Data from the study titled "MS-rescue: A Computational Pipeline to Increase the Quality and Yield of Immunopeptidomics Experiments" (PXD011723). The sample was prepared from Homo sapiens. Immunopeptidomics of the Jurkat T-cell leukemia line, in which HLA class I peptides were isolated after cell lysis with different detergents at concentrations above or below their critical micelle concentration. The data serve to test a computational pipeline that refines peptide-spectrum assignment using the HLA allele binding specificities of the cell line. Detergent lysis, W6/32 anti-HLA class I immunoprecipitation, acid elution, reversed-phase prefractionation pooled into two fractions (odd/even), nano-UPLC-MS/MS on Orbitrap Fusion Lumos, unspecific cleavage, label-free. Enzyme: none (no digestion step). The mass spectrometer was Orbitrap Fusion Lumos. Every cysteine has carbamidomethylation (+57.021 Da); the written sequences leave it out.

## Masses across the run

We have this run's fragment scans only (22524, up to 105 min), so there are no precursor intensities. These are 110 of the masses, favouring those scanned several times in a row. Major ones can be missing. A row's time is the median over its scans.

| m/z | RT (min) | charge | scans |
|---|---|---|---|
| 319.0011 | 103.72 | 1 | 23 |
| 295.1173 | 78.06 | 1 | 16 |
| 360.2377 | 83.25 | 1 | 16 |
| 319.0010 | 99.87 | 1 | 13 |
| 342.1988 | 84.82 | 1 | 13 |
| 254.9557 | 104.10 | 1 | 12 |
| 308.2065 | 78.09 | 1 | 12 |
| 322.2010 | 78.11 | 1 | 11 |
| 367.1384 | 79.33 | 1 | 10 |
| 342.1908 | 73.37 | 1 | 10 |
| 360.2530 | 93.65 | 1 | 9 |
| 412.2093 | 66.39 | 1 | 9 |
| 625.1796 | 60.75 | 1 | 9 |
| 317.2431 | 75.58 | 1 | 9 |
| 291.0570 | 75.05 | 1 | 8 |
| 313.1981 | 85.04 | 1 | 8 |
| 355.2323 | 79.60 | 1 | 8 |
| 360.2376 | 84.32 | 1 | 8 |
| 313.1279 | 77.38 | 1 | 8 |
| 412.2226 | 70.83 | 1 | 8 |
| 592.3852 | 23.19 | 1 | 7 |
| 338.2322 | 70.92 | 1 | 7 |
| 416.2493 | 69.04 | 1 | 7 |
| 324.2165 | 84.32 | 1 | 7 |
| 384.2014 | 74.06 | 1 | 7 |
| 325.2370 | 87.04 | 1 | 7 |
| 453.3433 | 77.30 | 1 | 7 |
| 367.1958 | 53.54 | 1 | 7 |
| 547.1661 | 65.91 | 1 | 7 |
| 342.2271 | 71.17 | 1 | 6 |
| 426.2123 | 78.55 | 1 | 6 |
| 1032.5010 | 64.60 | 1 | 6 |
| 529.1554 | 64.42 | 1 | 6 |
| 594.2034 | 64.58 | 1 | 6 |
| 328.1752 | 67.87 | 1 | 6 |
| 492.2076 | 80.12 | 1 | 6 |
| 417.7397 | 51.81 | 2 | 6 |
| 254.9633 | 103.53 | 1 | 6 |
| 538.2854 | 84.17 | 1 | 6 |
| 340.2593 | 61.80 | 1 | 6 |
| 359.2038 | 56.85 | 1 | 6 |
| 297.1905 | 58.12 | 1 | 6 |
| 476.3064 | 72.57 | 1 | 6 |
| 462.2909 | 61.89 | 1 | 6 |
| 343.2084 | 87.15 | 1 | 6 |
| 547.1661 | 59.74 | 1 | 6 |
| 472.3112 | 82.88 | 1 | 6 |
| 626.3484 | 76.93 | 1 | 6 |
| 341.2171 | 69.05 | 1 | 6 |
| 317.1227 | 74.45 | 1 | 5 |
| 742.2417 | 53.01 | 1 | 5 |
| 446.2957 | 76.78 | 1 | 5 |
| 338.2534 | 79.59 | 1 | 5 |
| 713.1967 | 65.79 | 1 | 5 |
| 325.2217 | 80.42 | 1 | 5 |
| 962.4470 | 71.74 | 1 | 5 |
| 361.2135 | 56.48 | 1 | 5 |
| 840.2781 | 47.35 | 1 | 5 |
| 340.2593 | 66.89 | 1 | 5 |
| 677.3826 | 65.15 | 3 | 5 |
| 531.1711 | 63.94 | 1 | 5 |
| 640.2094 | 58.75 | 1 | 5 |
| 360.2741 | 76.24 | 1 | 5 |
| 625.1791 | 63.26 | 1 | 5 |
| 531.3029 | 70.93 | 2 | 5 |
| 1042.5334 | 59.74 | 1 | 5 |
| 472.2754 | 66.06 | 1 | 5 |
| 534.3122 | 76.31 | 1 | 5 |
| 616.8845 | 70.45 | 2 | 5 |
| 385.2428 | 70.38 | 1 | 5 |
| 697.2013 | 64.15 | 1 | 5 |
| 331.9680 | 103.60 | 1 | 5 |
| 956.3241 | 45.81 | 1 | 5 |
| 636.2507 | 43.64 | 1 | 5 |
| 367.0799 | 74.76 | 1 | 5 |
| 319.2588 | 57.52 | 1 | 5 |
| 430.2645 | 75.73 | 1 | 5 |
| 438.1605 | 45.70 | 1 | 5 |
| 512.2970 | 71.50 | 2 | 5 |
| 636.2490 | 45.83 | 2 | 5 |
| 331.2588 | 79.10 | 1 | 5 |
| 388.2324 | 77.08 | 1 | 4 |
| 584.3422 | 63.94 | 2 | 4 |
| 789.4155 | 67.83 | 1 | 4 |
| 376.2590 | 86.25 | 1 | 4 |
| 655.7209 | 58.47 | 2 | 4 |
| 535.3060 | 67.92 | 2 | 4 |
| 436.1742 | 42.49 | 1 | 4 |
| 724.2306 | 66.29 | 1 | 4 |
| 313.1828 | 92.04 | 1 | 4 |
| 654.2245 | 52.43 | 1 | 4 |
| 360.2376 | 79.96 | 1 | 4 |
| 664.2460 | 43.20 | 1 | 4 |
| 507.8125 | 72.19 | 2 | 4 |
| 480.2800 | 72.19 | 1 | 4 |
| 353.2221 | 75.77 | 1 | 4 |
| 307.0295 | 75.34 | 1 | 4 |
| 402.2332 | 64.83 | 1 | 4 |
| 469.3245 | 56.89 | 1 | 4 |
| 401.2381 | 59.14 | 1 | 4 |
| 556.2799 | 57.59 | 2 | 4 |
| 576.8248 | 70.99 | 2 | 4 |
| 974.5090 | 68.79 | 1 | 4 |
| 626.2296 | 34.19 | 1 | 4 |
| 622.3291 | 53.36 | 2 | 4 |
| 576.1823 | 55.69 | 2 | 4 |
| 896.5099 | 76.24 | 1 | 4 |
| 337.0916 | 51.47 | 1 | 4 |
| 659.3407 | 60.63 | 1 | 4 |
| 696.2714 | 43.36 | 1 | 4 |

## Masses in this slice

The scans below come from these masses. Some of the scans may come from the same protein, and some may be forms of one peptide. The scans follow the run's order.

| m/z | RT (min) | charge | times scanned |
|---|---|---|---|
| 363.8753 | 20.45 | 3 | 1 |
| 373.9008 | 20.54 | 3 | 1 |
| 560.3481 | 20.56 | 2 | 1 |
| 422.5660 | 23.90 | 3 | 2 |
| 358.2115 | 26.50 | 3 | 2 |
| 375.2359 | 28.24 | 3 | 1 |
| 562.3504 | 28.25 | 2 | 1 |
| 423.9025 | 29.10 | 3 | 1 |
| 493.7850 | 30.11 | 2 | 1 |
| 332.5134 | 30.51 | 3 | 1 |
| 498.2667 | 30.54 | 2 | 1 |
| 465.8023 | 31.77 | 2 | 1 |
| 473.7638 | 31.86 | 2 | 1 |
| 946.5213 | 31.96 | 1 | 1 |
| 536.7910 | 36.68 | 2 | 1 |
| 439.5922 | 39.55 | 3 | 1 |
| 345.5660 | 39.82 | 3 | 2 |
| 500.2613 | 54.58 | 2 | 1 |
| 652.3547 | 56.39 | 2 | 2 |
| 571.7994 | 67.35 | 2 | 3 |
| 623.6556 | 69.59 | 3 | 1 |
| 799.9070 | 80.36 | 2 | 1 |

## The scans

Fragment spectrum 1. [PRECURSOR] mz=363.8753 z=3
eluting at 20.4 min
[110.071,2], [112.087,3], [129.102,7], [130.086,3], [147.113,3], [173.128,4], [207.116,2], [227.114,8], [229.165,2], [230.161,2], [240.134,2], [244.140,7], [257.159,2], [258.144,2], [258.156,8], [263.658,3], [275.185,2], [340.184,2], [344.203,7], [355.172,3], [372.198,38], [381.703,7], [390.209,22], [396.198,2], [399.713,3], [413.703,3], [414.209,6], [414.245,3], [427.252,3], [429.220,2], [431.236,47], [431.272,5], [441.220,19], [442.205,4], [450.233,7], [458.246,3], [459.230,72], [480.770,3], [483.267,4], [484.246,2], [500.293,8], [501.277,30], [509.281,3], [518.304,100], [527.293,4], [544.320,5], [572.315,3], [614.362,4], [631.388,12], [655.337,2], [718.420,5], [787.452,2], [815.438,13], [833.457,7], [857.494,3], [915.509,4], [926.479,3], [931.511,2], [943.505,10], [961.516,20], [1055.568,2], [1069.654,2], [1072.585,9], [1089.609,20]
Call: RTNSISRQK
Posterior probability: 0.99
Source protein: GRB2-related adapter protein 2 (GRAP2, O75791)
Fragment ions:
[110.071,2] ?, [112.087,3] R-NH3 immonium, [129.102,7] y1-H2O, [130.086,3] y1-NH3, [147.113,3] y1, [173.128,4] ?, [207.116,2] ?, [227.114,8] ?, [229.165,2] ?, [230.161,2] a2, [240.134,2] ?, [244.140,7] int(SR), [257.159,2] y2-H2O, [258.144,2] y2-NH3, [258.156,8] b2, [263.658,3] ?, [275.185,2] ?, [340.184,2] ?, [344.203,7] a3, [355.172,3] b3-NH3, [372.198,38] b3, [381.703,7] ?, [390.209,22] ?, [396.198,2] ?, [399.713,3] b7-NH3++, [413.703,3] ?, [414.209,6] ?, [414.245,3] y3-NH3, [427.252,3] ?, [429.220,2] ?, [431.236,47] a4, [431.272,5] y3, [441.220,19] b4-H2O, [442.205,4] b4-NH3, [450.233,7] ?, [458.246,3] ?, [459.230,72] b4, [480.770,3] ?, [483.267,4] ?, [484.246,2] ?, [500.293,8] y4-H2O, [501.277,30] y4-NH3, [509.281,3] ?, [518.304,100] y4, [527.293,4] ?, [544.320,5] a5, [572.315,3] b5, [614.362,4] y5-NH3, [631.388,12] y5, [655.337,2] ?, [718.420,5] y6, [787.452,2] ?, [815.438,13] ?, [833.457,7] ?, [857.494,3] ?, [915.509,4] a8, [926.479,3] b8-NH3, [931.511,2] ?, [943.505,10] b8, [961.516,20] ?, [1055.568,2] ?, [1069.654,2] ?, [1072.585,9] ?, [1089.609,20] p

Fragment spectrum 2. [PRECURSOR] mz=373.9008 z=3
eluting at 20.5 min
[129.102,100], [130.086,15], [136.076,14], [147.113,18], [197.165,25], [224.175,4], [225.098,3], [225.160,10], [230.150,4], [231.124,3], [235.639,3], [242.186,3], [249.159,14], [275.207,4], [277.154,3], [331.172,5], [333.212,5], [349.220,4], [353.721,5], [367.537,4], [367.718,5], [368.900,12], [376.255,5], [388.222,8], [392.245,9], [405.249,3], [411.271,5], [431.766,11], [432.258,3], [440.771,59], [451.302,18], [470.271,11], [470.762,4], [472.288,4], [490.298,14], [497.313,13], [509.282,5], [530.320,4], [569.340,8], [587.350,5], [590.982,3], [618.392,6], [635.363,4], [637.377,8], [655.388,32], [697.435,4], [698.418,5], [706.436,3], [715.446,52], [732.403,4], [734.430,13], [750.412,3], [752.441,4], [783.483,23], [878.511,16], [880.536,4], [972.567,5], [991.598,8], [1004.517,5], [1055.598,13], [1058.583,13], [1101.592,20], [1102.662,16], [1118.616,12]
Call: KIYPKNTKK
Posterior probability: 0.99
Source protein: ATPase family AAA domain-containing protein 5 (ATAD5, Q96QE3)
Fragment ions:
[129.102,100] y1-H2O, [130.086,15] y1-NH3, [136.076,14] Y immonium, [147.113,18] y1, [197.165,25] ?, [224.175,4] b2-H2O, [225.098,3] ?, [225.160,10] b2-NH3, [230.150,4] ?, [231.124,3] ?, [235.639,3] ?, [242.186,3] b2, [249.159,14] ?, [275.207,4] y2, [277.154,3] ?, [331.172,5] ?, [333.212,5] ?, [349.220,4] y6-H2O++, [353.721,5] ?, [367.537,4] ?, [367.718,5] ?, [368.900,12] ?, [376.255,5] y3, [388.222,8] b3-NH3, [392.245,9] ?, [405.249,3] b3, [411.271,5] ?, [431.766,11] ?, [432.258,3] ?, [440.771,59] ?, [451.302,18] ?, [470.271,11] ?, [470.762,4] ?, [472.288,4] y4-H2O, [490.298,14] y4, [497.313,13] ?, [509.282,5] ?, [530.320,4] ?, [569.340,8] int(PKNTK), [587.350,5] ?, [590.982,3] ?, [618.392,6] y5, [635.363,4] ?, [637.377,8] ?, [655.388,32] ?, [697.435,4] y6-H2O, [698.418,5] y6-NH3, [706.436,3] ?, [715.446,52] y6, [732.403,4] ?, [734.430,13] ?, [750.412,3] ?, [752.441,4] ?, [783.483,23] ?, [878.511,16] y7, [880.536,4] ?, [972.567,5] ?, [991.598,8] y8, [1004.517,5] ?, [1055.598,13] ?, [1058.583,13] ?, [1101.592,20] ?, [1102.662,16] ?, [1118.616,12] ?

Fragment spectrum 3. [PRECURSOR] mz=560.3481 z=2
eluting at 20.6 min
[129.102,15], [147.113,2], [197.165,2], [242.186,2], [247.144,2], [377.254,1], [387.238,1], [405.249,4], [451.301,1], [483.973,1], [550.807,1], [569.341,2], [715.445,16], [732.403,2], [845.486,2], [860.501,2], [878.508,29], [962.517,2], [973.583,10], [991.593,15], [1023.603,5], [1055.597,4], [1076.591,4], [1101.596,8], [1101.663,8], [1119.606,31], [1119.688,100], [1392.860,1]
The same neutral mass as scan 2, in a different charge state and at about the same time. Recurring here: scan 2's b2, b3, y1, y6, y7 and y8.
Call: KIYPKNTKK
Posterior probability: 0.99
Source protein: ATPase family AAA domain-containing protein 5 (ATAD5, Q96QE3)
Fragment ions:
[129.102,15] y1-H2O, [147.113,2] y1, [197.165,2] ?, [242.186,2] b2, [247.144,2] ?, [377.254,1] a3, [387.238,1] b3-H2O, [405.249,4] b3, [451.301,1] ?, [483.973,1] ?, [550.807,1] ?, [569.341,2] int(PKNTK), [715.445,16] y6, [732.403,2] ?, [845.486,2] b7, [860.501,2] y7-H2O, [878.508,29] y7, [962.517,2] ?, [973.583,10] b8, [991.593,15] y8, [1023.603,5] ?, [1055.597,4] ?, [1076.591,4] ?, [1101.596,8] ?, [1101.663,8] ?, [1119.606,31] ?, [1119.688,100] p, [1392.860,1] ?

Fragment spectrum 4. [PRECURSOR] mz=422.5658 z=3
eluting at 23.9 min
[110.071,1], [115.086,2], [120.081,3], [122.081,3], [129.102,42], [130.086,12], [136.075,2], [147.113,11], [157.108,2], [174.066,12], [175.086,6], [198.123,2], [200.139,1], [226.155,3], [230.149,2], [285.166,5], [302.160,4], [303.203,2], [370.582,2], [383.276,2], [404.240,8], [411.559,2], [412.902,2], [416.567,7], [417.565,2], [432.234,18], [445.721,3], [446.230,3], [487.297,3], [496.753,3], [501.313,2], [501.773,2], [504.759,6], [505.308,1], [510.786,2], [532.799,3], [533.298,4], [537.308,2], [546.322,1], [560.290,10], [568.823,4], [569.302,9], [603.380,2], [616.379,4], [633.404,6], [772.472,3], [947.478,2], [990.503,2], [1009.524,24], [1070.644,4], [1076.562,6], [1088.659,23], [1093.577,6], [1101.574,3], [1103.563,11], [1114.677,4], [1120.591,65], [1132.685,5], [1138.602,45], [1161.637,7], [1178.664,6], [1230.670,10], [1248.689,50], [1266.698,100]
Call: no reliable match

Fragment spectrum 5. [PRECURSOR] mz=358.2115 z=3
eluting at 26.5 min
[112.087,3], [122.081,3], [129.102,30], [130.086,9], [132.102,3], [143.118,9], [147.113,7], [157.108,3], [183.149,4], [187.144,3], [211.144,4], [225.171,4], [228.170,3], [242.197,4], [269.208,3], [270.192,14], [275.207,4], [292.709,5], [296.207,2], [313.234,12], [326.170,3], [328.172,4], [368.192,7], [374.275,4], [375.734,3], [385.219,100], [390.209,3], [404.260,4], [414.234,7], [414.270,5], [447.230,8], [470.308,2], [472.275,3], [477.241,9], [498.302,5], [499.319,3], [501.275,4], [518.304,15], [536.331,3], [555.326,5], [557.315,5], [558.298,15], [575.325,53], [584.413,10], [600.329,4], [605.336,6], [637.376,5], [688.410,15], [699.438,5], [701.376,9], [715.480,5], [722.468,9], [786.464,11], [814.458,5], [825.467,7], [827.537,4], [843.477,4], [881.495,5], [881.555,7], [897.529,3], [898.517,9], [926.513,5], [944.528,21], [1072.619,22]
Call: RLDLGNRTK
Posterior probability: 0.99
Source protein: Polyphosphoinositide phosphatase (FIG4, Q92562)
Fragment ions:
[112.087,3] R-NH3 immonium, [122.081,3] ?, [129.102,30] y1-H2O, [130.086,9] y1-NH3, [132.102,3] ?, [143.118,9] ?, [147.113,7] y1, [157.108,3] ?, [183.149,4] ?, [187.144,3] ?, [211.144,4] ?, [225.171,4] ?, [228.170,3] ?, [242.197,4] a2, [269.208,3] ?, [270.192,14] b2, [275.207,4] ?, [292.709,5] ?, [296.207,2] ?, [313.234,12] ?, [326.170,3] ?, [328.172,4] int(GNR), [368.192,7] b3-NH3, [374.275,4] ?, [375.734,3] ?, [385.219,100] b3, [390.209,3] ?, [404.260,4] y3, [414.234,7] ?, [414.270,5] ?, [447.230,8] ?, [470.308,2] a4, [472.275,3] ?, [477.241,9] ?, [498.302,5] b4, [499.319,3] ?, [501.275,4] y4-NH3, [518.304,15] y4, [536.331,3] ?, [555.326,5] b5, [557.315,5] y5-H2O, [558.298,15] y5-NH3, [575.325,53] y5, [584.413,10] ?, [600.329,4] ?, [605.336,6] ?, [637.376,5] ?, [688.410,15] y6, [699.438,5] ?, [701.376,9] ?, [715.480,5] ?, [722.468,9] ?, [786.464,11] ?, [814.458,5] ?, [825.467,7] b7, [827.537,4] ?, [843.477,4] ?, [881.495,5] ?, [881.555,7] ?, [897.529,3] ?, [898.517,9] y8-H2O, [926.513,5] b8, [944.528,21] ?, [1072.619,22] p

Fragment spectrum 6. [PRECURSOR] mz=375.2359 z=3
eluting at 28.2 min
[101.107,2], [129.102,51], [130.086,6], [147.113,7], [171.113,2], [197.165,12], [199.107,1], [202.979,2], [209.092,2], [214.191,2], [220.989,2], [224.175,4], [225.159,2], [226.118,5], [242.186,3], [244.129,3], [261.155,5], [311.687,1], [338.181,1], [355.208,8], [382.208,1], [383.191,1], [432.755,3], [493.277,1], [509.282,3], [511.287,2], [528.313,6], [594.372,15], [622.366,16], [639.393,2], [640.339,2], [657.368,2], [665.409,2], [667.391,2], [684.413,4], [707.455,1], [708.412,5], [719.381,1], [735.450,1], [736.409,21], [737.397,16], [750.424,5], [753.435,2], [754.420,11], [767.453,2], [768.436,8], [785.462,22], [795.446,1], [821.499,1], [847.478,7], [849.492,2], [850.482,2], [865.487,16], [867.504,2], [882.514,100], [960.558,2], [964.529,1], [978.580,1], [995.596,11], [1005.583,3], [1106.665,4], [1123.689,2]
Call: KLPTRPGLNK
Posterior probability: 0.99
Source protein: Histone deacetylase complex subunit SAP30 (SAP30, O75446)
Fragment ions:
[101.107,2] a1, [129.102,51] y1-H2O, [130.086,6] y1-NH3, [147.113,7] y1, [171.113,2] int(GL), [197.165,12] ?, [199.107,1] int(PT), [202.979,2] ?, [209.092,2] ?, [214.191,2] a2, [220.989,2] ?, [224.175,4] b2-H2O, [225.159,2] b2-NH3, [226.118,5] ?, [242.186,3] b2, [244.129,3] y2-NH3, [261.155,5] y2, [311.687,1] ?, [338.181,1] ?, [355.208,8] int(PTR), [382.208,1] int(PGLN), [383.191,1] ?, [432.755,3] y8-H2O++, [493.277,1] ?, [509.282,3] int(PTRPG), [511.287,2] y5-NH3, [528.313,6] y5, [594.372,15] ?, [622.366,16] int(PTRPGL), [639.393,2] ?, [640.339,2] ?, [657.368,2] ?, [665.409,2] ?, [667.391,2] y6-NH3, [684.413,4] y6, [707.455,1] ?, [708.412,5] ?, [719.381,1] ?, [735.450,1] ?, [736.409,21] ?, [737.397,16] ?, [750.424,5] ?, [753.435,2] ?, [754.420,11] ?, [767.453,2] y7-H2O, [768.436,8] y7-NH3, [785.462,22] y7, [795.446,1] ?, [821.499,1] ?, [847.478,7] ?, [849.492,2] ?, [850.482,2] ?, [865.487,16] y8-NH3, [867.504,2] ?, [882.514,100] y8, [960.558,2] b9-NH3, [964.529,1] ?, [978.580,1] y9-NH3, [995.596,11] y9, [1005.583,3] ?, [1106.665,4] ?, [1123.689,2] p

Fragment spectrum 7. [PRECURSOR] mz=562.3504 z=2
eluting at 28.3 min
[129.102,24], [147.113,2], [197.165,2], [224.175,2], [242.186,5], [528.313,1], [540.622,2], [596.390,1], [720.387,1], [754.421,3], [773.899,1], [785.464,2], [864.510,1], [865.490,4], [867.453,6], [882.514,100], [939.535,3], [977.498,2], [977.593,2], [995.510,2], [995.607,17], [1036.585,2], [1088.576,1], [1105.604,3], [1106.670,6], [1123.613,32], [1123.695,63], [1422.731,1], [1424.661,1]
Same neutral mass as scan 6, in a different charge state and at about the same time. Shared peaks include scan 6's b2, y1, y5, y7, y8 and y9.
Call: KLPTRPGLNK
Posterior probability: 0.99
Source protein: Histone deacetylase complex subunit SAP30 (SAP30, O75446)
Fragment ions:
[129.102,24] y1-H2O, [147.113,2] y1, [197.165,2] ?, [224.175,2] b2-H2O, [242.186,5] b2, [528.313,1] y5, [540.622,2] ?, [596.390,1] b5, [720.387,1] ?, [754.421,3] ?, [773.899,1] ?, [785.464,2] y7, [864.510,1] y8-H2O, [865.490,4] y8-NH3, [867.453,6] ?, [882.514,100] y8, [939.535,3] ?, [977.498,2] ?, [977.593,2] b9, [995.510,2] ?, [995.607,17] y9, [1036.585,2] ?, [1088.576,1] ?, [1105.604,3] ?, [1106.670,6] ?, [1123.613,32] ?, [1123.695,63] p, [1422.731,1] ?, [1424.661,1] ?

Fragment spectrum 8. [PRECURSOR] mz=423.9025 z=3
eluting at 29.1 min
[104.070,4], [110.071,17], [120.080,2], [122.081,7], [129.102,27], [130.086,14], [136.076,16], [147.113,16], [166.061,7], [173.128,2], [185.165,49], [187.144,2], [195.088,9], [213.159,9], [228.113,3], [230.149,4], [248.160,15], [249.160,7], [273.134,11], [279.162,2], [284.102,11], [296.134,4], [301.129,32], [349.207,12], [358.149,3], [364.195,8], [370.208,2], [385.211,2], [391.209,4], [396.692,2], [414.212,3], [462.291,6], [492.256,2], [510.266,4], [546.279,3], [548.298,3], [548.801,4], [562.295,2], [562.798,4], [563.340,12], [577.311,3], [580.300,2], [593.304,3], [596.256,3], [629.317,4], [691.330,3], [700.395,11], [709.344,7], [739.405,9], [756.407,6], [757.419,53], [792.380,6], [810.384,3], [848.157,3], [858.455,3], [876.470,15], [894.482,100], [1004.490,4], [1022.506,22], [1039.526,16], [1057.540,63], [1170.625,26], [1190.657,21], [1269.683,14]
Call: VIYHGHTLTTK
Posterior probability: 0.99
Source protein: 1-phosphatidylinositol 4,5-bisphosphate phosphodiesterase gamma-1 (PLCG1, P19174)
Fragment ions:
[104.070,4] ?, [110.071,17] H immonium, [120.080,2] ?, [122.081,7] ?, [129.102,27] y1-H2O, [130.086,14] y1-NH3, [136.076,16] Y immonium, [147.113,16] y1, [166.061,7] ?, [173.128,2] ?, [185.165,49] a2, [187.144,2] ?, [195.088,9] int(HG), [213.159,9] b2, [228.113,3] ?, [230.149,4] y2-H2O, [248.160,15] y2, [249.160,7] ?, [273.134,11] int(YH-CO), [279.162,2] ?, [284.102,11] ?, [296.134,4] int(GHT), [301.129,32] int(YH), [349.207,12] y3, [358.149,3] int(YHG), [364.195,8] ?, [370.208,2] y7-H2O++, [385.211,2] ?, [391.209,4] ?, [396.692,2] ?, [414.212,3] int(IYH), [462.291,6] y4, [492.256,2] ?, [510.266,4] ?, [546.279,3] ?, [548.298,3] ?, [548.801,4] ?, [562.295,2] b10++, [562.798,4] ?, [563.340,12] y5, [577.311,3] ?, [580.300,2] ?, [593.304,3] ?, [596.256,3] ?, [629.317,4] ?, [691.330,3] ?, [700.395,11] y6, [709.344,7] ?, [739.405,9] y7-H2O, [756.407,6] ?, [757.419,53] y7, [792.380,6] ?, [810.384,3] ?, [848.157,3] ?, [858.455,3] ?, [876.470,15] y8-H2O, [894.482,100] y8, [1004.490,4] ?, [1022.506,22] ?, [1039.526,16] y9-H2O, [1057.540,63] y9, [1170.625,26] y10, [1190.657,21] ?, [1269.683,14] ?

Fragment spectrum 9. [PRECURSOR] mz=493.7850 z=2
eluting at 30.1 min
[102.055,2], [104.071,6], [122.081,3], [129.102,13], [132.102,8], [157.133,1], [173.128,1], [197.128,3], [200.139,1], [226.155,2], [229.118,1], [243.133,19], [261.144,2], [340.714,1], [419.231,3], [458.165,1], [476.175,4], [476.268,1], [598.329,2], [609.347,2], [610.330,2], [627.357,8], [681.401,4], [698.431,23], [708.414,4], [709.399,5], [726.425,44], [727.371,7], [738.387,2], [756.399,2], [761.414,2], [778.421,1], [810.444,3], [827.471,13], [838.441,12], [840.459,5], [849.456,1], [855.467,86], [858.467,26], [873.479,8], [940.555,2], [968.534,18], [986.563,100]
Call: KPRSGTVEL
Posterior probability: 0.99
Source protein: G protein-coupled receptor kinase 3 (GRK3, P35626)
Fragment ions:
[102.055,2] E immonium, [104.071,6] ?, [122.081,3] ?, [129.102,13] ?, [132.102,8] y1, [157.133,1] ?, [173.128,1] ?, [197.128,3] ?, [200.139,1] ?, [226.155,2] b2, [229.118,1] int(VE), [243.133,19] y2-H2O, [261.144,2] y2, [340.714,1] ?, [419.231,3] b8-H2O++, [458.165,1] ?, [476.175,4] ?, [476.268,1] ?, [598.329,2] int(PRSGTV), [609.347,2] b6-H2O, [610.330,2] b6-NH3, [627.357,8] b6, [681.401,4] ?, [698.431,23] a7, [708.414,4] b7-H2O, [709.399,5] b7-NH3, [726.425,44] b7, [727.371,7] ?, [738.387,2] ?, [756.399,2] ?, [761.414,2] y7, [778.421,1] ?, [810.444,3] ?, [827.471,13] a8, [838.441,12] b8-NH3, [840.459,5] y8-H2O, [849.456,1] ?, [855.467,86] b8, [858.467,26] y8, [873.479,8] ?, [940.555,2] ?, [968.534,18] ?, [986.563,100] p

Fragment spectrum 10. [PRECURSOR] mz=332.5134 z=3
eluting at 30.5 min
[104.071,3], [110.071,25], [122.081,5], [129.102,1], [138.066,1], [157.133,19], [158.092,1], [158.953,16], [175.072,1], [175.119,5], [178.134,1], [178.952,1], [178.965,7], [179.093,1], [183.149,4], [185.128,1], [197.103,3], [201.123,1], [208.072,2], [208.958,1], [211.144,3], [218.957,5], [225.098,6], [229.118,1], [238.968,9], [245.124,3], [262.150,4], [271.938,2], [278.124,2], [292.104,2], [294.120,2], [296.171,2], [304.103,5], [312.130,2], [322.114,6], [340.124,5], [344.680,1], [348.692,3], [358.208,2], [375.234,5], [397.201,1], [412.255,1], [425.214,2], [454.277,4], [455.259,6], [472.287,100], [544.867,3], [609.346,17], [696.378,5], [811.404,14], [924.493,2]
Call: ALDSHPLSR
Posterior probability: 0.99
Source protein: Phospholipid-transporting ATPase ABCA7 (ABCA7, Q8IZY2)
Fragment ions:
[104.071,3] ?, [110.071,25] H immonium, [122.081,5] ?, [129.102,1] ?, [138.066,1] ?, [157.133,19] a2, [158.092,1] y1-NH3, [158.953,16] ?, [175.072,1] ?, [175.119,5] y1, [178.134,1] ?, [178.952,1] ?, [178.965,7] ?, [179.093,1] ?, [183.149,4] int(PL-CO), [185.128,1] b2, [197.103,3] int(SH-CO), [201.123,1] int(LS), [208.072,2] ?, [208.958,1] ?, [211.144,3] int(PL), [218.957,5] ?, [225.098,6] int(SH), [229.118,1] int(LD), [238.968,9] ?, [245.124,3] y2-NH3, [262.150,4] y2, [271.938,2] ?, [278.124,2] ?, [292.104,2] ?, [294.120,2] ?, [296.171,2] y5-H2O++, [304.103,5] ?, [312.130,2] ?, [322.114,6] int(DSH-H2O), [340.124,5] int(DSH), [344.680,1] ?, [348.692,3] y6++, [358.208,2] y3-NH3, [375.234,5] y3, [397.201,1] y7-H2O++, [412.255,1] ?, [425.214,2] ?, [454.277,4] y4-H2O, [455.259,6] y4-NH3, [472.287,100] y4, [544.867,3] ?, [609.346,17] y5, [696.378,5] y6, [811.404,14] y7, [924.493,2] y8

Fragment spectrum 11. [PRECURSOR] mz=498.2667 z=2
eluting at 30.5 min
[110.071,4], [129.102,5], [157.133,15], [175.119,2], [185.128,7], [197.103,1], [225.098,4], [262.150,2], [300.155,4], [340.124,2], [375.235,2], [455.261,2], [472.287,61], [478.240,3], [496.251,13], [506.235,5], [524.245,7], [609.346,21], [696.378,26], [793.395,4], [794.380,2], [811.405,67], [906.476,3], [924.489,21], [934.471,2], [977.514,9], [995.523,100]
Same neutral mass as scan 10, in a different charge state and at about the same time. Shared peaks include that scan's y1, y2, y3, y4, y5, y6, y7 and y8.
Call: ALDSHPLSR
Posterior probability: 0.99
Source protein: Phospholipid-transporting ATPase ABCA7 (ABCA7, Q8IZY2)
Fragment ions:
[110.071,4] H immonium, [129.102,5] ?, [157.133,15] a2, [175.119,2] y1, [185.128,7] b2, [197.103,1] int(SH-CO), [225.098,4] int(SH), [262.150,2] y2, [300.155,4] b3, [340.124,2] int(DSH), [375.235,2] y3, [455.261,2] y4-NH3, [472.287,61] y4, [478.240,3] ?, [496.251,13] a5, [506.235,5] b5-H2O, [524.245,7] b5, [609.346,21] y5, [696.378,26] y6, [793.395,4] y7-H2O, [794.380,2] y7-NH3, [811.405,67] y7, [906.476,3] y8-H2O, [924.489,21] y8, [934.471,2] ?, [977.514,9] ?, [995.523,100] p

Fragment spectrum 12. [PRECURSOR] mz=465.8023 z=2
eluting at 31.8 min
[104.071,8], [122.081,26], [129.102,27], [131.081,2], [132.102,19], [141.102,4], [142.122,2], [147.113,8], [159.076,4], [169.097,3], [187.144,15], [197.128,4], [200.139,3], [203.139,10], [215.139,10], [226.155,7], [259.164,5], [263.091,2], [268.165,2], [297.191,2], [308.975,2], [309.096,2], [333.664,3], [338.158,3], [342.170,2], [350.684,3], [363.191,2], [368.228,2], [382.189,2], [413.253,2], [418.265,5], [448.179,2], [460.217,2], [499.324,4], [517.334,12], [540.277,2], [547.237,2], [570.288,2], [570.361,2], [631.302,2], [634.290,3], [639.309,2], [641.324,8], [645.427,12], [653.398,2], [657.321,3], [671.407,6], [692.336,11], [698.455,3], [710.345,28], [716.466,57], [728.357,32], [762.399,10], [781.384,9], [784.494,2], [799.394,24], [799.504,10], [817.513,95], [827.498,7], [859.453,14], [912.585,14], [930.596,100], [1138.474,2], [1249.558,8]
Call: ITAKVGTLK
Posterior probability: 0.99
Source protein: Mis18-binding protein 1 (MIS18BP1, Q6P0N0)
Fragment ions:
[104.071,8] ?, [122.081,26] ?, [129.102,27] y1-H2O, [131.081,2] ?, [132.102,19] ?, [141.102,4] ?, [142.122,2] ?, [147.113,8] y1, [159.076,4] ?, [169.097,3] ?, [187.144,15] a2, [197.128,4] b2-H2O, [200.139,3] ?, [203.139,10] ?, [215.139,10] b2, [226.155,7] ?, [259.164,5] ?, [263.091,2] ?, [268.165,2] b3-H2O, [297.191,2] ?, [308.975,2] ?, [309.096,2] ?, [333.664,3] ?, [338.158,3] ?, [342.170,2] ?, [350.684,3] ?, [363.191,2] ?, [368.228,2] ?, [382.189,2] ?, [413.253,2] ?, [418.265,5] y4, [448.179,2] ?, [460.217,2] ?, [499.324,4] y5-H2O, [517.334,12] y5, [540.277,2] ?, [547.237,2] ?, [570.288,2] ?, [570.361,2] b6, [631.302,2] ?, [634.290,3] ?, [639.309,2] ?, [641.324,8] ?, [645.427,12] y6, [653.398,2] b7-H2O, [657.321,3] ?, [671.407,6] b7, [692.336,11] ?, [698.455,3] y7-H2O, [710.345,28] ?, [716.466,57] y7, [728.357,32] ?, [762.399,10] ?, [781.384,9] ?, [784.494,2] b8, [799.394,24] ?, [799.504,10] y8-H2O, [817.513,95] y8, [827.498,7] ?, [859.453,14] ?, [912.585,14] ?, [930.596,100] p, [1138.474,2] ?, [1249.558,8] ?

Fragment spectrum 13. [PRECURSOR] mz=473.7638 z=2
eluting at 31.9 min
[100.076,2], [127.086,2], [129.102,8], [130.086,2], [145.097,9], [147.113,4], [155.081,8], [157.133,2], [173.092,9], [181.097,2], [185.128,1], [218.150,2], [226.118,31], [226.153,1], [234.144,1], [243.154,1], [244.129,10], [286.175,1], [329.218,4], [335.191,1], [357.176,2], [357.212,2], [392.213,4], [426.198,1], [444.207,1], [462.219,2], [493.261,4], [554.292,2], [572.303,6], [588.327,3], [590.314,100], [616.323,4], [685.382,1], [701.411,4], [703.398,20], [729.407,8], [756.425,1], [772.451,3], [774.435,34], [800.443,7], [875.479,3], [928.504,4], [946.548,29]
Call: ATALPTGTSK
Posterior probability: 0.99
Source protein: E3 ubiquitin-protein ligase SIAH1 (SIAH1, Q8IUQ4)
Fragment ions:
[100.076,2] ?, [127.086,2] ?, [129.102,8] y1-H2O, [130.086,2] y1-NH3, [145.097,9] a2, [147.113,4] y1, [155.081,8] b2-H2O, [157.133,2] int(AL-CO), [173.092,9] b2, [181.097,2] ?, [185.128,1] int(AL), [218.150,2] ?, [226.118,31] b3-H2O, [226.153,1] ?, [234.144,1] y2, [243.154,1] ?, [244.129,10] b3, [286.175,1] int(TAL), [329.218,4] a4, [335.191,1] y3, [357.176,2] int(PTGT), [357.212,2] b4, [392.213,4] y4, [426.198,1] ?, [444.207,1] int(PTGTS), [462.219,2] ?, [493.261,4] y5, [554.292,2] ?, [572.303,6] y6-H2O, [588.327,3] ?, [590.314,100] y6, [616.323,4] ?, [685.382,1] y7-H2O, [701.411,4] ?, [703.398,20] y7, [729.407,8] ?, [756.425,1] y8-H2O, [772.451,3] ?, [774.435,34] y8, [800.443,7] ?, [875.479,3] y9, [928.504,4] ?, [946.548,29] ?

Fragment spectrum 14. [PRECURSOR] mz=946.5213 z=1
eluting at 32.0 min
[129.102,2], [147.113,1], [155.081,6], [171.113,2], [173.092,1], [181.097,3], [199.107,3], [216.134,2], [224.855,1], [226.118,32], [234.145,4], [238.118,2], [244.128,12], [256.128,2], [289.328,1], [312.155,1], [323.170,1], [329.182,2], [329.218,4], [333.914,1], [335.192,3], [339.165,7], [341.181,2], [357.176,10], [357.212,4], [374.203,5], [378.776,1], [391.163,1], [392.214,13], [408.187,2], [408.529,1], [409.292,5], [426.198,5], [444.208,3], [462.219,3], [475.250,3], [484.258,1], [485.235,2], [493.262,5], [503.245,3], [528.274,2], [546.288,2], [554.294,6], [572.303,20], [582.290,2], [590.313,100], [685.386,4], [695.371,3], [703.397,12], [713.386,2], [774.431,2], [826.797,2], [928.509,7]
Same neutral mass as scan 13, in a different charge state and at about the same time. Recurring here: scan 13's y1, y2, y3, y4, y5, y6, y7 and y8.
Call: ATALPTGTSK
Posterior probability: 0.99
Source protein: E3 ubiquitin-protein ligase SIAH1 (SIAH1, Q8IUQ4)
Fragment ions:
[129.102,2] y1-H2O, [147.113,1] y1, [155.081,6] ?, [171.113,2] int(PT-CO), [173.092,1] b2, [181.097,3] int(PT-H2O), [199.107,3] int(PT), [216.134,2] a3, [224.855,1] ?, [226.118,32] ?, [234.145,4] y2, [238.118,2] int(PTG-H2O), [244.128,12] b3, [256.128,2] int(PTG), [289.328,1] ?, [312.155,1] ?, [323.170,1] ?, [329.182,2] ?, [329.218,4] a4, [333.914,1] ?, [335.192,3] y3, [339.165,7] ?, [341.181,2] ?, [357.176,10] int(PTGT), [357.212,4] b4, [374.203,5] y4-H2O, [378.776,1] ?, [391.163,1] ?, [392.214,13] y4, [408.187,2] ?, [408.529,1] ?, [409.292,5] ?, [426.198,5] ?, [444.208,3] int(PTGTS), [462.219,3] ?, [475.250,3] y5-H2O, [484.258,1] ?, [485.235,2] ?, [493.262,5] y5, [503.245,3] ?, [528.274,2] ?, [546.288,2] ?, [554.294,6] ?, [572.303,20] y6-H2O, [582.290,2] ?, [590.313,100] y6, [685.386,4] y7-H2O, [695.371,3] b8-H2O, [703.397,12] y7, [713.386,2] b8, [774.431,2] y8, [826.797,2] ?, [928.509,7] p-H2O

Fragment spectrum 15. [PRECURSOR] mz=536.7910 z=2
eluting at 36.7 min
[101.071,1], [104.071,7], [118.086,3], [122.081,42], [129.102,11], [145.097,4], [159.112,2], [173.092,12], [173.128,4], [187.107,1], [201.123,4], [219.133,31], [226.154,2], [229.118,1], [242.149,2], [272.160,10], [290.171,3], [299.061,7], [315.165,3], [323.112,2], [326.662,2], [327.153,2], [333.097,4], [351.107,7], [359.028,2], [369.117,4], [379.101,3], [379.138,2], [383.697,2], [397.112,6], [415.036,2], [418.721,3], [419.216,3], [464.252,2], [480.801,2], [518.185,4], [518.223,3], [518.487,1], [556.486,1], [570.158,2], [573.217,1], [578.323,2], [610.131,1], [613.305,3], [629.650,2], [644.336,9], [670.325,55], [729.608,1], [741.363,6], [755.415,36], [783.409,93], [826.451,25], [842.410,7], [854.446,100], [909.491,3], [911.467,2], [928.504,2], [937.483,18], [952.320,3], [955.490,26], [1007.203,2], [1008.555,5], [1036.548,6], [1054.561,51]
Call: SPRSNAGIATV
Posterior probability: 0.95
Source protein: Influenza virus NS1A-binding protein (IVNS1ABP, Q9Y6Y0)
Fragment ions:
[101.071,1] ?, [104.071,7] ?, [118.086,3] y1, [122.081,42] ?, [129.102,11] ?, [145.097,4] int(AT-CO), [159.112,2] ?, [173.092,12] int(AT), [173.128,4] ?, [187.107,1] ?, [201.123,4] y2-H2O, [219.133,31] y2, [226.154,2] ?, [229.118,1] ?, [242.149,2] int(AGI), [272.160,10] y3-H2O, [290.171,3] y3, [299.061,7] ?, [315.165,3] ?, [323.112,2] ?, [326.662,2] b7-H2O++, [327.153,2] b7-NH3++, [333.097,4] ?, [351.107,7] ?, [359.028,2] ?, [369.117,4] ?, [379.101,3] ?, [379.138,2] ?, [383.697,2] b8-NH3++, [397.112,6] ?, [415.036,2] ?, [418.721,3] b9-H2O++, [419.216,3] b9-NH3++, [464.252,2] ?, [480.801,2] ?, [518.185,4] ?, [518.223,3] ?, [518.487,1] ?, [556.486,1] ?, [570.158,2] ?, [573.217,1] ?, [578.323,2] ?, [610.131,1] ?, [613.305,3] b6, [629.650,2] ?, [644.336,9] ?, [670.325,55] b7, [729.608,1] ?, [741.363,6] ?, [755.415,36] a8, [783.409,93] b8, [826.451,25] a9, [842.410,7] ?, [854.446,100] b9, [909.491,3] ?, [911.467,2] ?, [928.504,2] ?, [937.483,18] b10-H2O, [952.320,3] ?, [955.490,26] b10, [1007.203,2] ?, [1008.555,5] ?, [1036.548,6] ?, [1054.561,51] ?

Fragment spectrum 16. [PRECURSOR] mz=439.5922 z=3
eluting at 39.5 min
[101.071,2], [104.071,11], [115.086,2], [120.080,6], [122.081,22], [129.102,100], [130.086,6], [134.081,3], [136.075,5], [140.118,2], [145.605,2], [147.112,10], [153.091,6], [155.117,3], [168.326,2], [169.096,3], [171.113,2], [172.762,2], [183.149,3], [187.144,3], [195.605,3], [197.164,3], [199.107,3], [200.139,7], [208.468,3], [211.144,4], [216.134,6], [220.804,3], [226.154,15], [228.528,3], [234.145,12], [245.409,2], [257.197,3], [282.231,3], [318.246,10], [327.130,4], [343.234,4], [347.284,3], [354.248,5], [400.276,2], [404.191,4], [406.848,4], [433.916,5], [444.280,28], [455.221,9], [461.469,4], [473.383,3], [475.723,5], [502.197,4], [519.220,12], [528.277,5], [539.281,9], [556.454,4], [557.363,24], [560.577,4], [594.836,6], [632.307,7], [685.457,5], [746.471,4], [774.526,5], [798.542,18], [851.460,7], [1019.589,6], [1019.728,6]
Call: KM(+15.99)QDIKLPLSK
Posterior probability: 0.99
Source protein: Structural maintenance of chromosomes protein 1A (SMC1A, Q14683)
Fragment ions:
[101.071,2] Q immonium, [104.071,11] ?, [115.086,2] ?, [120.080,6] ?, [122.081,22] ?, [129.102,100] y1-H2O, [130.086,6] y1-NH3, [134.081,3] ?, [136.075,5] ?, [140.118,2] ?, [145.605,2] ?, [147.112,10] y1, [153.091,6] ?, [155.117,3] ?, [168.326,2] ?, [169.096,3] ?, [171.113,2] ?, [172.762,2] ?, [183.149,3] ?, [187.144,3] ?, [195.605,3] ?, [197.164,3] ?, [199.107,3] ?, [200.139,7] ?, [208.468,3] ?, [211.144,4] ?, [216.134,6] y2-H2O, [220.804,3] ?, [226.154,15] ?, [228.528,3] ?, [234.145,12] y2, [245.409,2] ?, [257.197,3] ?, [282.231,3] ?, [318.246,10] ?, [327.130,4] ?, [343.234,4] y6++, [347.284,3] ?, [354.248,5] ?, [400.276,2] ?, [404.191,4] b3, [406.848,4] ?, [433.916,5] p-NH3+++, [444.280,28] y4, [455.221,9] b4-CH4SO, [461.469,4] ?, [473.383,3] ?, [475.723,5] ?, [502.197,4] b4-NH3, [519.220,12] b4, [528.277,5] ?, [539.281,9] ?, [556.454,4] ?, [557.363,24] y5, [560.577,4] ?, [594.836,6] y10++, [632.307,7] b5, [685.457,5] y6, [746.471,4] ?, [774.526,5] ?, [798.542,18] y7, [851.460,7] ?, [1019.589,6] ?, [1019.728,6] ?

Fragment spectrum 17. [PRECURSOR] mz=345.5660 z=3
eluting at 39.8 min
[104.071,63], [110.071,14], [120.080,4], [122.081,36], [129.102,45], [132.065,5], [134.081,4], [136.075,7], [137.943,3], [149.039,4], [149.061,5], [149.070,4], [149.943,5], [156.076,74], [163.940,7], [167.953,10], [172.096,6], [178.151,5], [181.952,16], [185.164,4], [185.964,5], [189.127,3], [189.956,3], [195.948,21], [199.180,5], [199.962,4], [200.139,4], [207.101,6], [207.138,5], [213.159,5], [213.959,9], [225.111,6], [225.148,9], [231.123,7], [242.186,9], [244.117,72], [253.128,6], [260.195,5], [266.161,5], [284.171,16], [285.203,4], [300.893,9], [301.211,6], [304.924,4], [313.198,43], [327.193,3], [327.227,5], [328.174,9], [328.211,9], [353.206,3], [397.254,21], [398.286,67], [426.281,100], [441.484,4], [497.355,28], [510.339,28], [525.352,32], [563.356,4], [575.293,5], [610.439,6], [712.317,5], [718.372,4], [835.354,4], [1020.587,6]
Call: RVGLVLLKH
Posterior probability: 0.99
Source protein: TBC1 domain family member 10A (TBC1D10A, Q9BXI6)
Fragment ions:
[104.071,63] ?, [110.071,14] H immonium, [120.080,4] b2-NH3++, [122.081,36] ?, [129.102,45] ?, [132.065,5] ?, [134.081,4] ?, [136.075,7] ?, [137.943,3] ?, [149.039,4] ?, [149.061,5] ?, [149.070,4] ?, [149.943,5] ?, [156.076,74] y1, [163.940,7] ?, [167.953,10] ?, [172.096,6] ?, [178.151,5] ?, [181.952,16] ?, [185.164,4] ?, [185.964,5] ?, [189.127,3] ?, [189.956,3] ?, [195.948,21] ?, [199.180,5] ?, [199.962,4] ?, [200.139,4] ?, [207.101,6] ?, [207.138,5] ?, [213.159,5] ?, [213.959,9] ?, [225.111,6] ?, [225.148,9] ?, [231.123,7] ?, [242.186,9] ?, [244.117,72] ?, [253.128,6] ?, [260.195,5] ?, [266.161,5] y2-H2O, [284.171,16] y2, [285.203,4] a3, [300.893,9] ?, [301.211,6] ?, [304.924,4] ?, [313.198,43] b3, [327.193,3] ?, [327.227,5] ?, [328.174,9] ?, [328.211,9] ?, [353.206,3] ?, [397.254,21] y3, [398.286,67] a4, [426.281,100] b4, [441.484,4] ?, [497.355,28] a5, [510.339,28] y4, [525.352,32] b5, [563.356,4] ?, [575.293,5] ?, [610.439,6] ?, [712.317,5] ?, [718.372,4] ?, [835.354,4] ?, [1020.587,6] ?

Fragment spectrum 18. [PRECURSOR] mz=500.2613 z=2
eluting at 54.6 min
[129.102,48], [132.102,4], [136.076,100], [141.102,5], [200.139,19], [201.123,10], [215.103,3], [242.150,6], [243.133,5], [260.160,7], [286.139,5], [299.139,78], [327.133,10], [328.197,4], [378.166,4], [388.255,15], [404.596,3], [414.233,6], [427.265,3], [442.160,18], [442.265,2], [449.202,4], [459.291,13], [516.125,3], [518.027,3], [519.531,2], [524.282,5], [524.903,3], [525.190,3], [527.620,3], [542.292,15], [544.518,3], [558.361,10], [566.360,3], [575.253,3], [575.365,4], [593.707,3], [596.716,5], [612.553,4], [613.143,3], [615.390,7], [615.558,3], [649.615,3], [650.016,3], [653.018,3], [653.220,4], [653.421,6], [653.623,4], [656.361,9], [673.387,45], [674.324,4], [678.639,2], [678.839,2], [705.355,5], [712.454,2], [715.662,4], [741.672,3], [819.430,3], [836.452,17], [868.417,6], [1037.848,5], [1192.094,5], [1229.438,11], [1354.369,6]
Call: YYDVAKQL
Posterior probability: 0.99
Source protein: Ankyrin repeat domain-containing protein 11 (ANKRD11, Q6UB99)
Fragment ions:
[129.102,48] ?, [132.102,4] y1, [136.076,100] Y immonium, [141.102,5] ?, [200.139,19] int(AK), [201.123,10] ?, [215.103,3] int(DV), [242.150,6] y2-H2O, [243.133,5] y2-NH3, [260.160,7] y2, [286.139,5] int(DVA), [299.139,78] a2, [327.133,10] b2, [328.197,4] int(AKQ), [378.166,4] int(YDV), [388.255,15] y3, [404.596,3] ?, [414.233,6] int(DVAK), [427.265,3] int(VAKQ), [442.160,18] b3, [442.265,2] y4-NH3, [449.202,4] int(YDVA), [459.291,13] y4, [516.125,3] ?, [518.027,3] ?, [519.531,2] ?, [524.282,5] ?, [524.903,3] ?, [525.190,3] ?, [527.620,3] ?, [542.292,15] ?, [544.518,3] ?, [558.361,10] y5, [566.360,3] ?, [575.253,3] ?, [575.365,4] ?, [593.707,3] ?, [596.716,5] ?, [612.553,4] ?, [613.143,3] ?, [615.390,7] ?, [615.558,3] ?, [649.615,3] ?, [650.016,3] ?, [653.018,3] ?, [653.220,4] ?, [653.421,6] ?, [653.623,4] ?, [656.361,9] y6-NH3, [673.387,45] y6, [674.324,4] ?, [678.639,2] ?, [678.839,2] ?, [705.355,5] ?, [712.454,2] ?, [715.662,4] ?, [741.672,3] ?, [819.430,3] y7-NH3, [836.452,17] y7, [868.417,6] b7, [1037.848,5] ?, [1192.094,5] ?, [1229.438,11] ?, [1354.369,6] ?

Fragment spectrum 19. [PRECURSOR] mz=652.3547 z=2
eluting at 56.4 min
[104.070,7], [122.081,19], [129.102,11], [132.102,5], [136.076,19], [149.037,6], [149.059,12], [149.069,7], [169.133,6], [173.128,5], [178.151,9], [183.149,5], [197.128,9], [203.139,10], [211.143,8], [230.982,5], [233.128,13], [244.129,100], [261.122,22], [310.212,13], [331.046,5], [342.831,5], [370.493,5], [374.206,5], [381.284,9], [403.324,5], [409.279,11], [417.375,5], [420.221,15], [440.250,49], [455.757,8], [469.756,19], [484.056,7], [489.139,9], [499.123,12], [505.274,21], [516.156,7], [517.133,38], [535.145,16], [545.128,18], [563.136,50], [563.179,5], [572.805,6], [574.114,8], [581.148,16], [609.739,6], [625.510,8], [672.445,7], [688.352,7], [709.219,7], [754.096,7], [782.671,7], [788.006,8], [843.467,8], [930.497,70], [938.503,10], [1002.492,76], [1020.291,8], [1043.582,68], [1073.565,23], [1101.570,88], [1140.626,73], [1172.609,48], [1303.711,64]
Call: YPLSERQQVAL
Posterior probability: 0.98
Source protein: Ankyrin repeat domain-containing protein 11 (ANKRD11, Q6UB99)
Fragment ions:
[104.070,7] ?, [122.081,19] ?, [129.102,11] ?, [132.102,5] y1, [136.076,19] Y immonium, [149.037,6] ?, [149.059,12] ?, [149.069,7] ?, [169.133,6] ?, [173.128,5] ?, [178.151,9] ?, [183.149,5] int(PL-CO), [197.128,9] ?, [203.139,10] y2, [211.143,8] int(PL), [230.982,5] ?, [233.128,13] a2, [244.129,100] ?, [261.122,22] b2, [310.212,13] ?, [331.046,5] ?, [342.831,5] ?, [370.493,5] ?, [374.206,5] b3, [381.284,9] ?, [403.324,5] ?, [409.279,11] ?, [417.375,5] ?, [420.221,15] ?, [440.250,49] ?, [455.757,8] ?, [469.756,19] ?, [484.056,7] ?, [489.139,9] ?, [499.123,12] ?, [505.274,21] ?, [516.156,7] ?, [517.133,38] ?, [535.145,16] ?, [545.128,18] ?, [563.136,50] ?, [563.179,5] ?, [572.805,6] ?, [574.114,8] ?, [581.148,16] ?, [609.739,6] ?, [625.510,8] ?, [672.445,7] ?, [688.352,7] ?, [709.219,7] ?, [754.096,7] ?, [782.671,7] ?, [788.006,8] ?, [843.467,8] y7, [930.497,70] y8, [938.503,10] ?, [1002.492,76] b8, [1020.291,8] ?, [1043.582,68] y9, [1073.565,23] a9, [1101.570,88] b9, [1140.626,73] y10, [1172.609,48] b10, [1303.711,64] ?

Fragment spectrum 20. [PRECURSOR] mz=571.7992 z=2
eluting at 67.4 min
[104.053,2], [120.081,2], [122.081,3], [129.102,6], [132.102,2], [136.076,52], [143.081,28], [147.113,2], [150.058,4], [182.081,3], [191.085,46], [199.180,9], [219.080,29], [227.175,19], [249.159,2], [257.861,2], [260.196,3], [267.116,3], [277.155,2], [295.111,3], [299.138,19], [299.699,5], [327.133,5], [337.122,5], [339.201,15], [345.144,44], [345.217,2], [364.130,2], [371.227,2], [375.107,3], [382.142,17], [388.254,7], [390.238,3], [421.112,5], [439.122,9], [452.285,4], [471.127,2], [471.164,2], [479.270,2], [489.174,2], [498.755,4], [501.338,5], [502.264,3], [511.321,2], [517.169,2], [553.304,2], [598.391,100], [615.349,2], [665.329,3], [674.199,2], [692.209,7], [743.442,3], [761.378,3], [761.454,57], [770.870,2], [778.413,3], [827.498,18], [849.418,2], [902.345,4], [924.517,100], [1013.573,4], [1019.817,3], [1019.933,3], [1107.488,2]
Call: SMYYPLQLK
Posterior probability: 0.99
Source protein: Glucoside xylosyltransferase 2 (GXYLT2, A0PJZ3)
Fragment ions:
[104.053,2] M immonium, [120.081,2] ?, [122.081,3] ?, [129.102,6] y1-H2O, [132.102,2] ?, [136.076,52] Y immonium, [143.081,28] ?, [147.113,2] y1, [150.058,4] ?, [182.081,3] ?, [191.085,46] a2, [199.180,9] ?, [219.080,29] b2, [227.175,19] ?, [249.159,2] ?, [257.861,2] ?, [260.196,3] y2, [267.116,3] int(MY-CO), [277.155,2] ?, [295.111,3] int(MY), [299.138,19] int(YY-CO), [299.699,5] y5++, [327.133,5] int(YY), [337.122,5] ?, [339.201,15] int(PLQ), [345.144,44] ?, [345.217,2] ?, [364.130,2] b3-H2O, [371.227,2] y3-NH3, [375.107,3] ?, [382.142,17] b3, [388.254,7] y3, [390.238,3] ?, [421.112,5] ?, [439.122,9] ?, [452.285,4] int(PLQL), [471.127,2] ?, [471.164,2] ?, [479.270,2] ?, [489.174,2] ?, [498.755,4] ?, [501.338,5] y4, [502.264,3] int(YPLQ), [511.321,2] ?, [517.169,2] ?, [553.304,2] ?, [598.391,100] y5, [615.349,2] ?, [665.329,3] ?, [674.199,2] ?, [692.209,7] ?, [743.442,3] ?, [761.378,3] ?, [761.454,57] y6, [770.870,2] ?, [778.413,3] ?, [827.498,18] ?, [849.418,2] ?, [902.345,4] ?, [924.517,100] y7, [1013.573,4] ?, [1019.817,3] ?, [1019.933,3] ?, [1107.488,2] ?

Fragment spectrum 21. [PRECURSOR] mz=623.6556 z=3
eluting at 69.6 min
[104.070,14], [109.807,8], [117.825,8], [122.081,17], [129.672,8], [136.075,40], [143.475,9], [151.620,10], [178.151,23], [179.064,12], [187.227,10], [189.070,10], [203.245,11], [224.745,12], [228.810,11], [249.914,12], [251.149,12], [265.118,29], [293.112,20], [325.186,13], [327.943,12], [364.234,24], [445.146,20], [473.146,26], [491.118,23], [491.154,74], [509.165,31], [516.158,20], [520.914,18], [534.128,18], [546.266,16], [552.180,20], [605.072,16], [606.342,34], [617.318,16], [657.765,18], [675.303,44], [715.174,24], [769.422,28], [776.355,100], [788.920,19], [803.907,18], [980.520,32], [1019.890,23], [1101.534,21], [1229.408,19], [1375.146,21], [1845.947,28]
Call: YEILHLPNLTEEQRN
Posterior probability: 0.90
Source protein: Immunoglobulin G-binding protein A (spa, P38507, Staphylococcus aureus), a common contaminant
Fragment ions:
[104.070,14] ?, [109.807,8] ?, [117.825,8] ?, [122.081,17] ?, [129.672,8] ?, [136.075,40] Y immonium, [143.475,9] ?, [151.620,10] ?, [178.151,23] ?, [179.064,12] ?, [187.227,10] ?, [189.070,10] ?, [203.245,11] ?, [224.745,12] ?, [228.810,11] ?, [249.914,12] ?, [251.149,12] ?, [265.118,29] a2, [293.112,20] b2, [325.186,13] int(LPN), [327.943,12] ?, [364.234,24] int(ILH), [445.146,20] ?, [473.146,26] ?, [491.118,23] ?, [491.154,74] ?, [509.165,31] ?, [516.158,20] ?, [520.914,18] ?, [534.128,18] ?, [546.266,16] y4, [552.180,20] ?, [605.072,16] ?, [606.342,34] ?, [617.318,16] ?, [657.765,18] ?, [675.303,44] y5, [715.174,24] ?, [769.422,28] b6, [776.355,100] y6, [788.920,19] y13++, [803.907,18] ?, [980.520,32] b8, [1019.890,23] ?, [1101.534,21] ?, [1229.408,19] ?, [1375.146,21] ?, [1845.947,28] ?

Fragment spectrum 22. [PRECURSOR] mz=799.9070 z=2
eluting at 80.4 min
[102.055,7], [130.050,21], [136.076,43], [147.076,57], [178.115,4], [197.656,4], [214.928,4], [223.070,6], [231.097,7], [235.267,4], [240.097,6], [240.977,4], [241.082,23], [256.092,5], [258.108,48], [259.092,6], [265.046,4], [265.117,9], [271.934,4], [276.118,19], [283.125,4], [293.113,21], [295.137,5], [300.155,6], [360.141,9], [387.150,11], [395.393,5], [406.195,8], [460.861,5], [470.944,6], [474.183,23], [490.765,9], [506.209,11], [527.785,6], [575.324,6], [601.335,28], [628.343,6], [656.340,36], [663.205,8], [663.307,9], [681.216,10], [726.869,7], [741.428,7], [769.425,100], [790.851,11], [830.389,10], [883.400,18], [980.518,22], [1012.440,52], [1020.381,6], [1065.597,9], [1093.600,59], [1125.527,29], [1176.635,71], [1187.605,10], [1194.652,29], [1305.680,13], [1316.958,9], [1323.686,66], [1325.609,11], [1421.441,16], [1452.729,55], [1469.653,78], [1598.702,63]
Relative to scan 21, this peptide measures about 270.15 Da lighter. Recurring here: that scan's b2, b6 and b8. Moved by the same mass: that scan's y4 to 276.118 (y2 here), y6 to 506.209 (y4 here).
Call: YEILHLPNLTEEQ
Posterior probability: 0.99
Source protein: Immunoglobulin G-binding protein A (spa, P38507, Staphylococcus aureus), a common contaminant
Fragment ions:
[102.055,7] E immonium, [130.050,21] y1-NH3, [136.076,43] Y immonium, [147.076,57] y1, [178.115,4] ?, [197.656,4] ?, [214.928,4] ?, [223.070,6] ?, [231.097,7] int(TE), [235.267,4] ?, [240.097,6] ?, [240.977,4] ?, [241.082,23] ?, [256.092,5] ?, [258.108,48] y2-H2O, [259.092,6] y2-NH3, [265.046,4] ?, [265.117,9] a2, [271.934,4] ?, [276.118,19] y2, [283.125,4] ?, [293.113,21] b2, [295.137,5] ?, [300.155,6] ?, [360.141,9] int(TEE), [387.150,11] y3-H2O, [395.393,5] ?, [406.195,8] b3, [460.861,5] ?, [470.944,6] ?, [474.183,23] ?, [490.765,9] b8++, [506.209,11] y4, [527.785,6] ?, [575.324,6] ?, [601.335,28] ?, [628.343,6] a5, [656.340,36] b5, [663.205,8] ?, [663.307,9] ?, [681.216,10] ?, [726.869,7] b12++, [741.428,7] a6, [769.425,100] b6, [790.851,11] ?, [830.389,10] y7, [883.400,18] ?, [980.518,22] b8, [1012.440,52] ?, [1020.381,6] ?, [1065.597,9] ?, [1093.600,59] b9, [1125.527,29] ?, [1176.635,71] b10-H2O, [1187.605,10] ?, [1194.652,29] b10, [1305.680,13] b11-H2O, [1316.958,9] ?, [1323.686,66] b11, [1325.609,11] ?, [1421.441,16] ?, [1452.729,55] b12, [1469.653,78] ?, [1598.702,63] ?

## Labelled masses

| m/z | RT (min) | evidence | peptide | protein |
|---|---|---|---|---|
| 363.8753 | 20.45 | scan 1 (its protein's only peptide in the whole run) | RTNSISRQK | GRAP2 (rests on one peptide) |
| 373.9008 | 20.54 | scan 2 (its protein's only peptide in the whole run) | KIYPKNTKK | ATAD5 (rests on one peptide) |
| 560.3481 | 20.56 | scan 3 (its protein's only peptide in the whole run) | KIYPKNTKK | ATAD5 (rests on one peptide) |
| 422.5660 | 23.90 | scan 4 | unassigned | - |
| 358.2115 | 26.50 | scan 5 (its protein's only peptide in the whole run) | RLDLGNRTK | FIG4 (rests on one peptide) |
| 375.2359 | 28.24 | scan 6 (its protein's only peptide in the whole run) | KLPTRPGLNK | SAP30 (rests on one peptide) |
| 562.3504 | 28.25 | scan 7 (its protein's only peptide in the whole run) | KLPTRPGLNK | SAP30 (rests on one peptide) |
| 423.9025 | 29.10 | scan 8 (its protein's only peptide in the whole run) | VIYHGHTLTTK | PLCG1 (rests on one peptide) |
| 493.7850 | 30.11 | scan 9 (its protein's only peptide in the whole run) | KPRSGTVEL | GRK3 (rests on one peptide) |
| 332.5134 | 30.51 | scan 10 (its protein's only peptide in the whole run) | ALDSHPLSR | ABCA7 (rests on one peptide) |
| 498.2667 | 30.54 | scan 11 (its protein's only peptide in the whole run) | ALDSHPLSR | ABCA7 (rests on one peptide) |
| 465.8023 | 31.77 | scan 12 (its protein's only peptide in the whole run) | ITAKVGTLK | MIS18BP1 (rests on one peptide) |
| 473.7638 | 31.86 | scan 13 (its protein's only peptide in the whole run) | ATALPTGTSK | SIAH1 (rests on one peptide) |
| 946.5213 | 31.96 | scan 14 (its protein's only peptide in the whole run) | ATALPTGTSK | SIAH1 (rests on one peptide) |
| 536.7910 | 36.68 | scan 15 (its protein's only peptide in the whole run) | SPRSNAGIATV | IVNS1ABP (rests on one peptide) |
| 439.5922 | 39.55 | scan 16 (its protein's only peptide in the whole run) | KM(+15.99)QDIKLPLSK | SMC1A (rests on one peptide) |
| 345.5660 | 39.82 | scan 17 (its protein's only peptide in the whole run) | RVGLVLLKH | TBC1D10A (rests on one peptide) |
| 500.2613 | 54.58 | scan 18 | YYDVAKQL | ANKRD11 |
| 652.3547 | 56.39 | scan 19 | YPLSERQQVAL | ANKRD11 |
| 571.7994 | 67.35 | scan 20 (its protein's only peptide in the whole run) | SMYYPLQLK | GXYLT2 (rests on one peptide) |
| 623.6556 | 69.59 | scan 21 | YEILHLPNLTEEQRN | spa of Staphylococcus aureus, a contaminant |
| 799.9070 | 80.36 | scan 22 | YEILHLPNLTEEQ | spa of Staphylococcus aureus, a contaminant |

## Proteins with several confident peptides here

- Scans 18 and 19: 2 peptides of Ankyrin repeat domain-containing protein 11 (ANKRD11, Q6UB99). These scans cover residues 109-119 and 213-220 of its 2663 residues.
- Scans 21 and 22: 2 peptides of Immunoglobulin G-binding protein A (spa, P38507, Staphylococcus aureus), a common contaminant. These scans cover residues 283-297 of its 508 residues.